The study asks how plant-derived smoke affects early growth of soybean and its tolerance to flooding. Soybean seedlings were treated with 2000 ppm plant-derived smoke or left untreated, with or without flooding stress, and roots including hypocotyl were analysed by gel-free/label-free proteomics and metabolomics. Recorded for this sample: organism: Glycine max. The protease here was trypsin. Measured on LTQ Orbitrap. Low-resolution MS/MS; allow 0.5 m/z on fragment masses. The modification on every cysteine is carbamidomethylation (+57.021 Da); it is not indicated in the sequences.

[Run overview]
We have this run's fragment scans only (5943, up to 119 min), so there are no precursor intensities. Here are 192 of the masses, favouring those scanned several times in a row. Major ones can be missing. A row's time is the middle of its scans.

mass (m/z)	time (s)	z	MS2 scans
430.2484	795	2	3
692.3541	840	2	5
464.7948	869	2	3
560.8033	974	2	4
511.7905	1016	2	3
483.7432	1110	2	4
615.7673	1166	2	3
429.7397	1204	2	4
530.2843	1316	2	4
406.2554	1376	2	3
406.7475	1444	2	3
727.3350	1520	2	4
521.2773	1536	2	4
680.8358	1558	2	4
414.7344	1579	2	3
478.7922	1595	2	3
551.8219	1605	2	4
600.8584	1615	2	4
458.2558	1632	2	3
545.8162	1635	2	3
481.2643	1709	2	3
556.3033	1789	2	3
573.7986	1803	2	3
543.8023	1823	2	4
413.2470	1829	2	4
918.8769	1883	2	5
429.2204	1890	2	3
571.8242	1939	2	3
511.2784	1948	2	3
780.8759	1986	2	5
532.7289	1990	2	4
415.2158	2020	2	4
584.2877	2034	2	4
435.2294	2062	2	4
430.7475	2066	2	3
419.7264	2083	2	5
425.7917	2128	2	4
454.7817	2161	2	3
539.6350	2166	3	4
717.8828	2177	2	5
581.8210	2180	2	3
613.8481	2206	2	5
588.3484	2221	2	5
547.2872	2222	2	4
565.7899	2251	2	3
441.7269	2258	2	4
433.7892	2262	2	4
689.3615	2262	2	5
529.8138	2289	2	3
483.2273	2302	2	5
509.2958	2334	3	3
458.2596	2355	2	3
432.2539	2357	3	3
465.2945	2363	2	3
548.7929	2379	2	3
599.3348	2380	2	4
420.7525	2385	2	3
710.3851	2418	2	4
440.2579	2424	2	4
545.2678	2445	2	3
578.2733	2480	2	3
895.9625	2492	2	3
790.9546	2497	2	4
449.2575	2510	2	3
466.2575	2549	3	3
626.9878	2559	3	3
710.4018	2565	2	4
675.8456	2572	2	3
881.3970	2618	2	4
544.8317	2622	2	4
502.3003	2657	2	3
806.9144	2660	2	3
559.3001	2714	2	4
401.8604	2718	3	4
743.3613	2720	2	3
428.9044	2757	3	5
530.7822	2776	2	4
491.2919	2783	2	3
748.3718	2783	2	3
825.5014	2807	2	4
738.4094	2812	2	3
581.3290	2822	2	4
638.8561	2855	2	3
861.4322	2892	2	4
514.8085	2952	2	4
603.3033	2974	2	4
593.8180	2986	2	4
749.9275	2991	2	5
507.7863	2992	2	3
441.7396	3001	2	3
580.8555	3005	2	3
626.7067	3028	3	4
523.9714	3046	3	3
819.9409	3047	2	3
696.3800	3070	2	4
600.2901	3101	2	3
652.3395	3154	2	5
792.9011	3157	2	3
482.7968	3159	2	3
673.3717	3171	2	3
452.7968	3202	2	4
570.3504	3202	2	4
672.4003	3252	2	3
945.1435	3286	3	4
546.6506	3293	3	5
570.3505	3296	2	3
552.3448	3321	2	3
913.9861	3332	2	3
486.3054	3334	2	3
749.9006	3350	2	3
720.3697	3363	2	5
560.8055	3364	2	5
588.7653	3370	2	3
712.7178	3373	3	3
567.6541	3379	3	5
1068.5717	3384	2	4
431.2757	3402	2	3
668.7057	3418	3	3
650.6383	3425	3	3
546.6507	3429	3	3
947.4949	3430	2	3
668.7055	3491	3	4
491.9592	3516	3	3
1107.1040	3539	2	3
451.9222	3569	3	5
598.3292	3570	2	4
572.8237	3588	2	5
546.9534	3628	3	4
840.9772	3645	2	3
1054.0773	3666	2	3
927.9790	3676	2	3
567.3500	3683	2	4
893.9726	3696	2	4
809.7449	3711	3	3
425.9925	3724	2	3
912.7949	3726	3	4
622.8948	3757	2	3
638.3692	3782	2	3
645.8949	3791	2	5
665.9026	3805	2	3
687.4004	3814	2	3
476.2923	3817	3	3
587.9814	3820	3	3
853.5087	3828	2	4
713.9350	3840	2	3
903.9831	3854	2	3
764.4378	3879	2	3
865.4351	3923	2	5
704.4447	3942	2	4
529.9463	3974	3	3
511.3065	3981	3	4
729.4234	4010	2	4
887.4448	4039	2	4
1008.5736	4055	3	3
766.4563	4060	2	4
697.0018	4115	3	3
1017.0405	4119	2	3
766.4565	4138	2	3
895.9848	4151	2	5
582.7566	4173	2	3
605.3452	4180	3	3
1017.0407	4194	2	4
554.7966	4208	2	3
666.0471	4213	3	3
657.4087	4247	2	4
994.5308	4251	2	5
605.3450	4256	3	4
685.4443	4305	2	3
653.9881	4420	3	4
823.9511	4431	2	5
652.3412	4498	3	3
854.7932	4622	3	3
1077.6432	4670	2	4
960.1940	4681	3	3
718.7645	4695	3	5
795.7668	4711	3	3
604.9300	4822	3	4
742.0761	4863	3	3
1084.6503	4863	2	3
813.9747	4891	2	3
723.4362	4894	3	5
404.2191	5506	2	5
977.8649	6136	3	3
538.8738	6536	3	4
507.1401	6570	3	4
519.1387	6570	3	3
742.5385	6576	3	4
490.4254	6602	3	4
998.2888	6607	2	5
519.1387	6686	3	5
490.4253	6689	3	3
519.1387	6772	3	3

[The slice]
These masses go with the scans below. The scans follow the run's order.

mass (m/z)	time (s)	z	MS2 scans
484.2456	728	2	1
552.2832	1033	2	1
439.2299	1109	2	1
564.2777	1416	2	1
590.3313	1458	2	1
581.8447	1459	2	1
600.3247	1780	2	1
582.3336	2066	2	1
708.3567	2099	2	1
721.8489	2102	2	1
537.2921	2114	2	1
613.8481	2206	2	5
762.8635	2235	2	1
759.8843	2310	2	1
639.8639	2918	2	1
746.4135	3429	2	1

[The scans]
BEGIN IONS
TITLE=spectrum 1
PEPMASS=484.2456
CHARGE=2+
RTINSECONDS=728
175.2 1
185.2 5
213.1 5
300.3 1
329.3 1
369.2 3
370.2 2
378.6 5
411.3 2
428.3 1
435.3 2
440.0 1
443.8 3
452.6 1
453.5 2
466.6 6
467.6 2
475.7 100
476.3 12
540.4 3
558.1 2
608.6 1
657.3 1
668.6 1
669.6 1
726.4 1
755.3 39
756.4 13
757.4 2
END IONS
Fragment annotation:
a(2): 185.2
b(2): 213.1
y(6)-H2O++: 369.2
y(6)++: 378.6
precursor-H2O++: 475.7
y(4): 540.4
y(6): 755.3
y(6) M+1: 756.4
Peptide: VLSQSYDR
Assignment confidence: near certain, 99%

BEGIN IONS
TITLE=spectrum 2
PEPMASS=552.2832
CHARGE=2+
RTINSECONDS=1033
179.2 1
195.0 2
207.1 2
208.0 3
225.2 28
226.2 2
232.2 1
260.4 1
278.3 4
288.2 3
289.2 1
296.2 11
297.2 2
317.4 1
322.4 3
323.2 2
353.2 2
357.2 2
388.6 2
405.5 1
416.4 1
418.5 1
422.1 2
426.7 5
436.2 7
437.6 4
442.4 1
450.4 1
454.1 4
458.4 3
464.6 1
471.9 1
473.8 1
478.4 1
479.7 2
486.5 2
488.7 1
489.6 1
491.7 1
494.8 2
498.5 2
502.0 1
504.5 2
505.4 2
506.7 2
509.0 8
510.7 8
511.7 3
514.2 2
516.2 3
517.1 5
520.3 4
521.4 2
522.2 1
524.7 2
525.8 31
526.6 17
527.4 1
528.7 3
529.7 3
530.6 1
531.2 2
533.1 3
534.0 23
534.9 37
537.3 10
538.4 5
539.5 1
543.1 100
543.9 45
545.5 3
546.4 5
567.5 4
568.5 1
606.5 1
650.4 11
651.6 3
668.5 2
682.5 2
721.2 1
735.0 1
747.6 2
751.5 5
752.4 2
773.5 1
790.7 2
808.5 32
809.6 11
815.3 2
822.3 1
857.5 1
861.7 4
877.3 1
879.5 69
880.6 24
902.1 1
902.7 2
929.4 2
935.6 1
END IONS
Fragment annotation:
b(2): 225.2
b(3)-H2O: 278.3
b(3): 296.2
y(9)++: 509.0
y(4)-NH3: 520.3
y(4): 537.3
y(4) M+1: 538.4
precursor-H2O++: 543.1
b(6): 567.5
b(6) M+1: 568.5
y(5): 650.4
y(5) M+1: 651.6
b(7): 668.5
y(6): 751.5
y(6) M+1: 752.4
y(7): 808.5
y(7) M+1: 809.6
b(8): 815.3
y(8): 879.5
y(8) M+1: 880.6
b(9): 929.4
Peptide: SHAGTLTFNR
Assignment confidence: near certain, 99%

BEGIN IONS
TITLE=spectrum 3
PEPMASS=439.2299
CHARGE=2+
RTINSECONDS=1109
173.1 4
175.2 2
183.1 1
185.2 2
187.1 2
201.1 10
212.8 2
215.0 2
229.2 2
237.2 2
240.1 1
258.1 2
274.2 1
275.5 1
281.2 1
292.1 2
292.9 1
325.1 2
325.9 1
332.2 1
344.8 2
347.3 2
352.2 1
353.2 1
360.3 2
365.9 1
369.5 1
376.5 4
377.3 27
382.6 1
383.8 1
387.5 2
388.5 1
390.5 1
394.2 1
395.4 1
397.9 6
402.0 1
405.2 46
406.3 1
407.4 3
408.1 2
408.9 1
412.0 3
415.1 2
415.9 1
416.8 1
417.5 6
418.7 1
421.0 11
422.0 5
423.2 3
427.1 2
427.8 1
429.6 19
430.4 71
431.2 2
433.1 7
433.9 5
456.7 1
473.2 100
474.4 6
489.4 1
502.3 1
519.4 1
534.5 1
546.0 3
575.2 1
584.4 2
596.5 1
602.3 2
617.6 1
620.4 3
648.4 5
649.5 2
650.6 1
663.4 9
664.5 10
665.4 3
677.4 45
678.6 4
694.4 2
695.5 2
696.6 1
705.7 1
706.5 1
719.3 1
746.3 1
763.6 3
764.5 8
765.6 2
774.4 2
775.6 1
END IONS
Fragment annotation:
a(2): 173.1
y(1): 175.2
b(2): 201.1
a(4): 377.3
b(4): 405.2
b(4) M+1: 406.3
precursor-H2O++: 430.4
y(4): 473.2
y(5): 620.4
y(6): 677.4
y(6) M+1: 678.6
y(7): 764.5
y(7) M+1: 765.6
Peptide: LSGFPSNR
Assignment confidence: near certain, 99%

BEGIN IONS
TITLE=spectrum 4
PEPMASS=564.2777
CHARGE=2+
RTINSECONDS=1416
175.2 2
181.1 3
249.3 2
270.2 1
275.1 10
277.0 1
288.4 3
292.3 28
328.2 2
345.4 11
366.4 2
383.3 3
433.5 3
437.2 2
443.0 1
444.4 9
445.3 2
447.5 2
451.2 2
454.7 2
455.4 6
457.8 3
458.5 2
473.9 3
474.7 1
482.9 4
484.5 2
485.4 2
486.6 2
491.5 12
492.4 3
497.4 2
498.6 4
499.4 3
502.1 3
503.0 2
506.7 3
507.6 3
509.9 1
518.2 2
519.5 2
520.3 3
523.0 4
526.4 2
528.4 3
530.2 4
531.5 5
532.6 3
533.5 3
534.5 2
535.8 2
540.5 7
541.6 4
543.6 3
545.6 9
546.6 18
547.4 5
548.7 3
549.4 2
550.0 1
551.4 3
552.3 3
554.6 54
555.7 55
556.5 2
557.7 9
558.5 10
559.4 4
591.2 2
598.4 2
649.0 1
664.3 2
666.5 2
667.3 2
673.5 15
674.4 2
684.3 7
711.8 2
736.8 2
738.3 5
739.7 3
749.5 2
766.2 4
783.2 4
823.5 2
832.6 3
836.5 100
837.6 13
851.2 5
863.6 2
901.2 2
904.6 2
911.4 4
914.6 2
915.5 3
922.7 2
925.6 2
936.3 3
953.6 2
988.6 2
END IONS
Fragment annotation:
b(2)-NH3: 275.1
y(2): 288.4
b(2): 292.3
y(3): 345.4
y(4): 444.4
y(4) M+1: 445.3
b(3): 455.4
b(4)-H2O: 551.4
precursor-H2O++: 555.7
y(6): 673.5
y(6) M+1: 674.4
b(5): 684.3
y(7): 836.5
y(7) M+1: 837.6
b(8): 953.6
Peptide: YQYNDVGLR
Assignment confidence: near certain, 99%

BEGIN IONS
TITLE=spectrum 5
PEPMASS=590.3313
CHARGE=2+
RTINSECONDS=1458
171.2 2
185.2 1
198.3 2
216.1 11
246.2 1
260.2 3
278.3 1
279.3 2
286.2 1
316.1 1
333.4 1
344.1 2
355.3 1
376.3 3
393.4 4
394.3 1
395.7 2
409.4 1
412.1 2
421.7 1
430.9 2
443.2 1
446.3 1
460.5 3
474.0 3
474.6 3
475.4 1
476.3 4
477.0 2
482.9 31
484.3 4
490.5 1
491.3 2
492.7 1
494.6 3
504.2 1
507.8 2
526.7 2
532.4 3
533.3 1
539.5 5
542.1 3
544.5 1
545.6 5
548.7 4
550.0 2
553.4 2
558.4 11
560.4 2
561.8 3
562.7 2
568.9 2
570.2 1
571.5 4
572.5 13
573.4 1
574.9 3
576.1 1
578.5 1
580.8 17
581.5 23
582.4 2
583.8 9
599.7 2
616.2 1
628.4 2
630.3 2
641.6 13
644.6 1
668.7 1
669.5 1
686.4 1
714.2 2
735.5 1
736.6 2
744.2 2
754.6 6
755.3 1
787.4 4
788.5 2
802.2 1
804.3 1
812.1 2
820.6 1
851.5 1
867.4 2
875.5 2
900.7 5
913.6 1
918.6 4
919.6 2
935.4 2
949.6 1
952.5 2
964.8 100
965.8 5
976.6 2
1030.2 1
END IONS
Fragment annotation:
b(2)-H2O: 198.3
b(2): 216.1
y(3)-NH3: 376.3
y(3): 393.4
y(8)++: 482.9
y(4): 494.6
b(5): 539.5
precursor-H2O++: 581.5
y(5): 641.6
y(6): 754.6
b(8)-H2O: 900.7
b(8): 918.6
b(8) M+1: 919.6
y(8): 964.8
y(8) M+1: 965.8
Peptide: SKPIIFTMSR
Assignment confidence: very likely, 85%

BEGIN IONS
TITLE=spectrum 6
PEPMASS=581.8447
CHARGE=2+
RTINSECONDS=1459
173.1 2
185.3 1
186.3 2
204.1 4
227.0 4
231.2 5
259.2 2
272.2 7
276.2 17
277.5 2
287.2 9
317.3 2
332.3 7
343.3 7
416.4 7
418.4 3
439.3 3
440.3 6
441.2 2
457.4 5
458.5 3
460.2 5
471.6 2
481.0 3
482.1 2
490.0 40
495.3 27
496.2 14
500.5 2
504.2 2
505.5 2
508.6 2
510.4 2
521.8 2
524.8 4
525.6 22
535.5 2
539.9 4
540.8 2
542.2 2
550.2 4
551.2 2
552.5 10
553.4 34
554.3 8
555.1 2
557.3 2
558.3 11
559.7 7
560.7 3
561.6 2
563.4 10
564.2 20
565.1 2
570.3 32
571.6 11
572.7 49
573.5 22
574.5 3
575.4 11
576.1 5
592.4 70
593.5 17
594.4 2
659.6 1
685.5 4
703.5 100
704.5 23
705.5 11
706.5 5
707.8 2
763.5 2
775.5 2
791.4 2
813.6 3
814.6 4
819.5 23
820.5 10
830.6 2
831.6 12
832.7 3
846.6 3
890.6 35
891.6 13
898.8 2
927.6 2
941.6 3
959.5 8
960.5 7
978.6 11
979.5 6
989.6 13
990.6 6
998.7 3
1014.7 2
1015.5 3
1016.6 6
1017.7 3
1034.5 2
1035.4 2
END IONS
Fragment annotation:
y(2): 204.1
b(3): 332.3
y(4): 418.4
y(9)++: 490.0
y(10)++: 525.6
precursor-H2O++: 572.7
y(7)-H2O: 685.5
y(7): 703.5
y(7) M+1: 704.5
y(8)-H2O: 813.6
y(8): 831.6
y(8) M+1: 832.7
b(8): 846.6
b(9)-H2O: 941.6
b(9): 959.5
y(9): 978.6
y(9) M+1: 979.5
b(10)-H2O: 998.7
b(10): 1016.6
b(10) M+1: 1017.7
Peptide: IAFKPTSTIGK
Assignment confidence: near certain, 99%

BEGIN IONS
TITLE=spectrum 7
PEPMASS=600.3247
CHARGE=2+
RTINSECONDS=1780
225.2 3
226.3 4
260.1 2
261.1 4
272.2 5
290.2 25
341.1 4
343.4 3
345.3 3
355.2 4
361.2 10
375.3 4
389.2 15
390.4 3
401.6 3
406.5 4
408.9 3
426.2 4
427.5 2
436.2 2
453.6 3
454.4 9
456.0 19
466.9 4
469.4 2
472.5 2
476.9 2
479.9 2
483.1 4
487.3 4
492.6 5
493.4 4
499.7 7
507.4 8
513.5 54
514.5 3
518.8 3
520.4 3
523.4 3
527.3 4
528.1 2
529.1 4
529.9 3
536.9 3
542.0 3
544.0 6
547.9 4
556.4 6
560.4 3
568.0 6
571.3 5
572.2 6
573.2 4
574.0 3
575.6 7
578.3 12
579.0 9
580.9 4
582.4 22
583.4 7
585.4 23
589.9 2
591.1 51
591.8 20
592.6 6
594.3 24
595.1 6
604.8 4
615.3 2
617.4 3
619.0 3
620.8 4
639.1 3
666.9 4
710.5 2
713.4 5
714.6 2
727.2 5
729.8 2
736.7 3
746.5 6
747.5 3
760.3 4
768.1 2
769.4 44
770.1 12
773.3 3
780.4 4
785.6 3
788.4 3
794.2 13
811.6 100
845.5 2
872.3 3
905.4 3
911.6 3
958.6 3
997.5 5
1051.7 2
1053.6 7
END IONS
Fragment annotation:
b(3)-H2O: 272.2
b(3): 290.2
a(4): 361.2
b(4): 389.2
b(4) M+1: 390.4
y(4): 454.4
y(8)++: 456.0
y(9)++: 513.5
precursor-H2O++: 591.1
b(6)-H2O: 615.3
b(7): 746.5
b(7) M+1: 747.5
y(7): 811.6
b(8): 845.5
b(10): 1053.6
Peptide: SSDVPFIVAHK
Assignment confidence: near certain, 99%

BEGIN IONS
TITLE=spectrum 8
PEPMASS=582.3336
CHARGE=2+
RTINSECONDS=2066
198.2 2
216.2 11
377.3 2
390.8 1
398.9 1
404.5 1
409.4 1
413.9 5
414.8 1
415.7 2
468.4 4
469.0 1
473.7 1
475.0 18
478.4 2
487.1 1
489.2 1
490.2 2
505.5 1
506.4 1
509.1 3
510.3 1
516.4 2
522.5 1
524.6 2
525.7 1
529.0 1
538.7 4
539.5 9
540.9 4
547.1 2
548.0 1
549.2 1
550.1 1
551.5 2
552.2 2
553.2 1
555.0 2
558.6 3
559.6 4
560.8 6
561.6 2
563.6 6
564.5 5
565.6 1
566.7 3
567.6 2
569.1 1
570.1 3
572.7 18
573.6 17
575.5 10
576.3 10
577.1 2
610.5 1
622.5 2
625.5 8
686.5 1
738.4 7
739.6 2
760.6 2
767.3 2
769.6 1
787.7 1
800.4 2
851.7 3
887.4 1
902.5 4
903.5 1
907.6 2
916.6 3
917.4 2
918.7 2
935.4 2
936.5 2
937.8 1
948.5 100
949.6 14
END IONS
Fragment annotation:
b(2)-H2O: 198.2
b(2): 216.2
y(8)++: 475.0
y(4): 478.4
b(5): 539.5
y(5): 625.5
y(6): 738.4
y(6) M+1: 739.6
y(7): 851.7
y(8): 948.5
y(8) M+1: 949.6
Peptide: SKPIIFTMAR
Assignment confidence: near certain, 99%

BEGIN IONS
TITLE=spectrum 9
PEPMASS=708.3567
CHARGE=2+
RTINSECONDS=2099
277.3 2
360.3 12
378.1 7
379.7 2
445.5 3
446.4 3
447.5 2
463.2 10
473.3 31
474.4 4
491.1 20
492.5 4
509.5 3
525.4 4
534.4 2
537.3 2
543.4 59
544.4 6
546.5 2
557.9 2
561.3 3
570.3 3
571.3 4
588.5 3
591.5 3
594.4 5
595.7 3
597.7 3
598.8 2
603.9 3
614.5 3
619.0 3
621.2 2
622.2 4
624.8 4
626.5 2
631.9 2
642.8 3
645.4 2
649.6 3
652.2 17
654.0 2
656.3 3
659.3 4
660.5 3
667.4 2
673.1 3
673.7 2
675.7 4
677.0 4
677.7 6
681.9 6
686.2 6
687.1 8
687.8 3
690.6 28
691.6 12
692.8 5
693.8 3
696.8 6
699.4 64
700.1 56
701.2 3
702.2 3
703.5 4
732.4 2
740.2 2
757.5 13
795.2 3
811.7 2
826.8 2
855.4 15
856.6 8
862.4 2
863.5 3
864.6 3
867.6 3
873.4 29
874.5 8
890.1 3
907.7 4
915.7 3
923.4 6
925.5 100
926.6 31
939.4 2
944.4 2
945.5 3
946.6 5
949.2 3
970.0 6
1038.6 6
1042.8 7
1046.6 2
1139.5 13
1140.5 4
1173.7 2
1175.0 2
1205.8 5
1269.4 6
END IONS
Fragment annotation:
b(3)-H2O: 360.3
b(3): 378.1
a(4) or y(9)++: 463.2
b(4)-H2O: 473.3
b(4)-H2O M+1: 474.4
b(4): 491.1
y(5): 543.4
y(5) M+1: 544.4
y(6): 656.3
precursor-H2O++: 699.4
b(8)-H2O: 855.4
b(8)-H2O M+1: 856.6
b(8): 873.4
b(8) M+1: 874.5
y(9): 925.5
y(9) M+1: 926.6
y(10): 1038.6
y(11): 1139.5
y(11) M+1: 1140.5
b(12): 1269.4
Peptide: FETIPDGLPPSDK
Assignment confidence: near certain, 99%

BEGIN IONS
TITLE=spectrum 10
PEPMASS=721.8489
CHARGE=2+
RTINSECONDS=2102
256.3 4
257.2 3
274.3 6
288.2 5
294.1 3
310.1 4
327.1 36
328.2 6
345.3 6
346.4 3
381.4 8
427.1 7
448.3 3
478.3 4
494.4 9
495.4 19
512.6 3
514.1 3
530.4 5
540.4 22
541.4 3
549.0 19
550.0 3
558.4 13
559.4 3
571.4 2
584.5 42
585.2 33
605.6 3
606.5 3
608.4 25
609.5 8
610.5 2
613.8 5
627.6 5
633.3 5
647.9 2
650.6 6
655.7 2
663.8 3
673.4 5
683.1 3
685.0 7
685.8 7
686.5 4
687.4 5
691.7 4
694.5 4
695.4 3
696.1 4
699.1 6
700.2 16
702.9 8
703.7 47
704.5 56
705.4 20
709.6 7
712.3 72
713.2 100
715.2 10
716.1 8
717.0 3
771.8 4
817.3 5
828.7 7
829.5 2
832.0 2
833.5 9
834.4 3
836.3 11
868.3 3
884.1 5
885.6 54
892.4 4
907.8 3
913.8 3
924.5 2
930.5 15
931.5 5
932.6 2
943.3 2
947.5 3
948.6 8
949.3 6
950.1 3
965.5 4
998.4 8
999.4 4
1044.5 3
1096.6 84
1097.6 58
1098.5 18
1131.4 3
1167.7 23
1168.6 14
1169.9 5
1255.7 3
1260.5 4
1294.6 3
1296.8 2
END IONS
Fragment annotation:
y(3): 381.4
y(4)-NH3: 478.3
y(4): 495.4
a(5): 530.4
b(5)-H2O: 540.4
b(5): 558.4
b(5) M+1: 559.4
y(5): 608.4
y(5) M+1: 609.5
precursor-H2O++: 713.2
y(7): 885.6
b(8)-H2O: 930.5
b(8): 948.6
b(9)-H2O: 1044.5
Peptide: ESNNLYNLNSFK
Assignment confidence: near certain, 99%

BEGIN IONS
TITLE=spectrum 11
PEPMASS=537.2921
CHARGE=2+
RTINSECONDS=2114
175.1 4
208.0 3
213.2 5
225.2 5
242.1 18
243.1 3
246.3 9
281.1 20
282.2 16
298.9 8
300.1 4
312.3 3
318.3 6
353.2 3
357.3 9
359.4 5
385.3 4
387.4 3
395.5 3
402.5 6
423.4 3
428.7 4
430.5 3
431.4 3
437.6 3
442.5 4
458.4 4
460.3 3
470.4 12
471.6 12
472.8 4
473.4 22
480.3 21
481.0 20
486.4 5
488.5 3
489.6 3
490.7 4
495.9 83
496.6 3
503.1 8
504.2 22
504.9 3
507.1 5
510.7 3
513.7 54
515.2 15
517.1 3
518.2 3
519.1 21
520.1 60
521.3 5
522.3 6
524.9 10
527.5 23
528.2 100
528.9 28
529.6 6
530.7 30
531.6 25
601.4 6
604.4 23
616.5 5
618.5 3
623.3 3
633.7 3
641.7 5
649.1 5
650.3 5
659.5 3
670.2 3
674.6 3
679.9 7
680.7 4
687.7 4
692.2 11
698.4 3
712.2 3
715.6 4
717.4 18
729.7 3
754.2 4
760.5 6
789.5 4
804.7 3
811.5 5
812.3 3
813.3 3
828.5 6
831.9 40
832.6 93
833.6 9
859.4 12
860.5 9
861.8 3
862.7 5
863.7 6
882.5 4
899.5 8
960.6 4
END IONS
Fragment annotation:
y(1): 175.1
b(2)-NH3: 225.2
b(2): 242.1
y(2): 246.3
b(3): 357.3
b(4): 470.4
y(4): 473.4
y(8)++: 481.0
precursor-H2O++: 528.2
b(5): 601.4
y(5): 604.4
b(6)-NH3: 698.4
y(6): 717.4
b(7)-NH3: 811.5
b(7): 828.5
y(7): 832.6
y(7) M+1: 833.6
b(8)-NH3: 882.5
b(8): 899.5
y(8): 960.6
Peptide: LQDLMNIAR
Assignment confidence: near certain, 99%

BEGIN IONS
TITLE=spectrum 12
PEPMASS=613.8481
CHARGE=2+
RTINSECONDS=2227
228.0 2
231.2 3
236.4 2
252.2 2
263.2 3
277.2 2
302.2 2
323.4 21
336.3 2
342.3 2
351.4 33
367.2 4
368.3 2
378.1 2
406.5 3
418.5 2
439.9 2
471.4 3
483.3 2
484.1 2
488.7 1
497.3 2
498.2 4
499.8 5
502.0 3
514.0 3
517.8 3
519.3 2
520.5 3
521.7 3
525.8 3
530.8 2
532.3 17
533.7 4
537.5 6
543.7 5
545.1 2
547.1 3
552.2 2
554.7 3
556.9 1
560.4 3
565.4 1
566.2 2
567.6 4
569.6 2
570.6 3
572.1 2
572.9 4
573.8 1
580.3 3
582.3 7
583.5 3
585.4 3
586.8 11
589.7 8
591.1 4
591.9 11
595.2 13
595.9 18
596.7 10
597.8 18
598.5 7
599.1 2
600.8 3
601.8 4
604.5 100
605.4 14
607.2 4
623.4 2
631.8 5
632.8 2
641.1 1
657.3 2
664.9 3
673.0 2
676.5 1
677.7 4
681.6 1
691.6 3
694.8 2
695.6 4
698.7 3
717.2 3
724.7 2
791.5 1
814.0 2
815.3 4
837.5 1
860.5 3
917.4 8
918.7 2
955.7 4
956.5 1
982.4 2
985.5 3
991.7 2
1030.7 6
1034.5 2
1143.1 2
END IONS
Fragment annotation: -
Peptide: no peptide assigned

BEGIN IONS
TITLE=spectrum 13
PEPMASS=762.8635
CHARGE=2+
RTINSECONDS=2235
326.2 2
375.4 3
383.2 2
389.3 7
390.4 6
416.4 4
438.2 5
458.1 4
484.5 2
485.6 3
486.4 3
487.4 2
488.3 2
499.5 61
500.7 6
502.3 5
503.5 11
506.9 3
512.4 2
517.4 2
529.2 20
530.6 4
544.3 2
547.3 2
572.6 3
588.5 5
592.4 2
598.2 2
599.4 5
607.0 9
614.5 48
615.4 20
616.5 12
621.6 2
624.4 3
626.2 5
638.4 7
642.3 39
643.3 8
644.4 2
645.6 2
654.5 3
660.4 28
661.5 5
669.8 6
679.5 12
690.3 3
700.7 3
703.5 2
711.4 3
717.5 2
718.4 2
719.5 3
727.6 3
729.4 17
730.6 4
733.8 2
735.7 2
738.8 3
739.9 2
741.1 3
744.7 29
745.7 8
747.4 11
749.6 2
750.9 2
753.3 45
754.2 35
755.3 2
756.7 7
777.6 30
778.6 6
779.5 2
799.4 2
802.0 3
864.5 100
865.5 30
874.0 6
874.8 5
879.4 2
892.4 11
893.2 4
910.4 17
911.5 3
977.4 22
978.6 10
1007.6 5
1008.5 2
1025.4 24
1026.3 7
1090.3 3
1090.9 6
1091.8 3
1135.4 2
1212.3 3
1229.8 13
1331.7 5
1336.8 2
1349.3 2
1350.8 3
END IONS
Fragment annotation:
y(4): 499.5
y(4) M+1: 500.7
b(5)-H2O: 529.2
b(5): 547.3
y(5): 614.5
y(5) M+1: 615.4
b(6)-H2O: 642.3
b(6)-H2O M+1: 643.3
b(6): 660.4
b(6) M+1: 661.5
b(7)-H2O: 729.4
b(7)-H2O M+1: 730.6
b(7): 747.4
precursor-H2O++: 753.3
y(6): 777.6
y(6) M+1: 778.6
y(7): 864.5
y(7) M+1: 865.5
b(8)-H2O: 892.4
b(8): 910.4
b(8) M+1: 911.5
y(8): 977.4
b(9)-H2O: 1007.6
b(9)-H2O M+1: 1008.5
b(9): 1025.4
b(9) M+1: 1026.3
b(12)-H2O: 1331.7
Peptide: ESGCLLSYDPNLR isolated at M+1
Assignment confidence: very likely, 85%
Also possible: ESGCILSYDPNLR isolated at M+1 (long shot, 10%)
I/L variants: identical fragment masses.

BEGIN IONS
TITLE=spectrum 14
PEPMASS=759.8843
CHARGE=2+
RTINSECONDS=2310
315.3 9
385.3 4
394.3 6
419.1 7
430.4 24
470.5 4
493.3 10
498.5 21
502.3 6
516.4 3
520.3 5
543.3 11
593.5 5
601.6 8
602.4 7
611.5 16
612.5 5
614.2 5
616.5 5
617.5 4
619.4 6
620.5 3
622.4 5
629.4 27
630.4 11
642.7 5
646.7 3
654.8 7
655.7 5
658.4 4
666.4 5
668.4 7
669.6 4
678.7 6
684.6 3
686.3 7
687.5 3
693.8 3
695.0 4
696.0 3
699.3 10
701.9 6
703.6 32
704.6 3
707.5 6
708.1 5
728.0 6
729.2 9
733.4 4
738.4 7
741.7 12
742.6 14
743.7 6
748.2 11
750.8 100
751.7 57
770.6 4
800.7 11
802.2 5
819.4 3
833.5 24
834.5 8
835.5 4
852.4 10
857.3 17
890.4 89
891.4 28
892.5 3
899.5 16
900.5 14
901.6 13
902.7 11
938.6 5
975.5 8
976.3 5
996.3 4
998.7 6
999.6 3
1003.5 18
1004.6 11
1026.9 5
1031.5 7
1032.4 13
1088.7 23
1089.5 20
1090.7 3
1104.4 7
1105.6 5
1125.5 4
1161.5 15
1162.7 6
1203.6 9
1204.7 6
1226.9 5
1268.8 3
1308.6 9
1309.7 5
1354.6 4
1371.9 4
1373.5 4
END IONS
Fragment annotation:
y(3): 394.3
y(4): 493.3
y(9)++: 502.3
b(5): 516.4
b(6)-H2O: 611.5
b(6)-H2O M+1: 612.5
b(6): 629.4
b(6) M+1: 630.4
b(7)-H2O: 668.4
b(7)-H2O M+1: 669.6
y(13)++: 703.6
precursor-H2O++: 750.8
y(7): 833.5
y(7) M+1: 834.5
y(8): 890.4
y(8) M+1: 891.4
y(9): 1003.5
y(9) M+1: 1004.6
y(11): 1161.5
y(11) M+1: 1162.7
y(12): 1308.6
y(12) M+1: 1309.7
b(13)-H2O: 1354.6
Peptide: LPFGTIGPDQVCSK
Assignment confidence: likely, 70%
Also possible: LPFGTIGPNEVCSK (long shot, 20%)
More than one peptide fits the precursor and some of the fragments.

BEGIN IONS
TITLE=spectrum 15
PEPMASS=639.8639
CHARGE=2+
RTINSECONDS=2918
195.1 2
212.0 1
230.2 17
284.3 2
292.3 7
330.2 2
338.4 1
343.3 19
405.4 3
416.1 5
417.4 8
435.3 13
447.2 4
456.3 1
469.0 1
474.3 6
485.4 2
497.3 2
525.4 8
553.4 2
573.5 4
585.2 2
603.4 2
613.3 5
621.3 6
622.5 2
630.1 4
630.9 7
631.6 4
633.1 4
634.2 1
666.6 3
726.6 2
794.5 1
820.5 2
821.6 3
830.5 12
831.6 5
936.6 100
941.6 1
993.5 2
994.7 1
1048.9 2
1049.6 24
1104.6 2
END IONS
Fragment annotation:
b(2): 230.2
b(3): 343.3
y(8)++ or a(5): 525.4
b(5): 553.4
y(4): 613.3
precursor-H2O++: 630.9
b(6): 666.6
y(5): 726.6
b(7): 794.5
y(6)-H2O: 821.6
y(7): 936.6
y(8): 1049.6
b(9): 1104.6
Peptide: TQIPIIQFYR
Assignment confidence: near certain, 99%

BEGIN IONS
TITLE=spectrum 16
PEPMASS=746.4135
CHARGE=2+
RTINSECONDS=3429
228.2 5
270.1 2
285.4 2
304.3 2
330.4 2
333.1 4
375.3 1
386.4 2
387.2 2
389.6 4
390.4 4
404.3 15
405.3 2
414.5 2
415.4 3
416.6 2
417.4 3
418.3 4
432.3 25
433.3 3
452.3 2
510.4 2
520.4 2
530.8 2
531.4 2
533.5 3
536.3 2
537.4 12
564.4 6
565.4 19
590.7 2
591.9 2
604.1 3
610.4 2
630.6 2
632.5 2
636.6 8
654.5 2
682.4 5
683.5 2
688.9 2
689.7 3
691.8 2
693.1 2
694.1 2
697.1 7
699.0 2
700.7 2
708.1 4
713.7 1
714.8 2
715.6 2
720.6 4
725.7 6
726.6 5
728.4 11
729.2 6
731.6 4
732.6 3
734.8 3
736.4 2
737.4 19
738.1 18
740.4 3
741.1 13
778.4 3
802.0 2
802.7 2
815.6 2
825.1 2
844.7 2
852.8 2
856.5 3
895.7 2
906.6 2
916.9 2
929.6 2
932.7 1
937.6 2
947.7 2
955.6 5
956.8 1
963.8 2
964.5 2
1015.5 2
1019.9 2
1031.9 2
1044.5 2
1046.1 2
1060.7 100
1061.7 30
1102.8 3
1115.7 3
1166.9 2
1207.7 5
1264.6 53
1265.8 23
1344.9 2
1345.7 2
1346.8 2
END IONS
Fragment annotation:
b(2): 228.2
b(3): 285.4
y(3): 333.1
y(4): 390.4
a(4): 404.3
b(4)-NH3: 415.4
b(4): 432.3
b(4) M+1: 433.3
y(5): 537.4
y(6): 636.6
y(13)++: 697.1
y(7)-H2O: 731.6
precursor-H2O++: 737.4
b(8): 856.5
b(9)-H2O: 937.6
b(9): 955.6
y(10): 1060.7
y(10) M+1: 1061.7
b(10): 1102.8
y(11): 1207.7
y(12): 1264.6
y(12) M+1: 1265.8
Peptide: VQGFPTILVFGADK
Assignment confidence: near certain, 99%

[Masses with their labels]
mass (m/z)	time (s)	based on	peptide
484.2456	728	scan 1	VLSQSYDR
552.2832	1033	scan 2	SHAGTLTFNR
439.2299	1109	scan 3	LSGFPSNR
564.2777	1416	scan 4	YQYNDVGLR
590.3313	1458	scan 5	SKPIIFTMSR
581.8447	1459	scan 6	IAFKPTSTIGK
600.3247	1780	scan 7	SSDVPFIVAHK
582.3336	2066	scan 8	SKPIIFTMAR
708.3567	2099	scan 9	FETIPDGLPPSDK
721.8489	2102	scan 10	ESNNLYNLNSFK
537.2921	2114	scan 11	LQDLMNIAR
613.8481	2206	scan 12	unassigned
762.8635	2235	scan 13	ESGCLLSYDPNLR isolated at M+1
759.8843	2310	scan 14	LPFGTIGPDQVCSK (uncertain)
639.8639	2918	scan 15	TQIPIIQFYR
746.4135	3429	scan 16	VQGFPTILVFGADK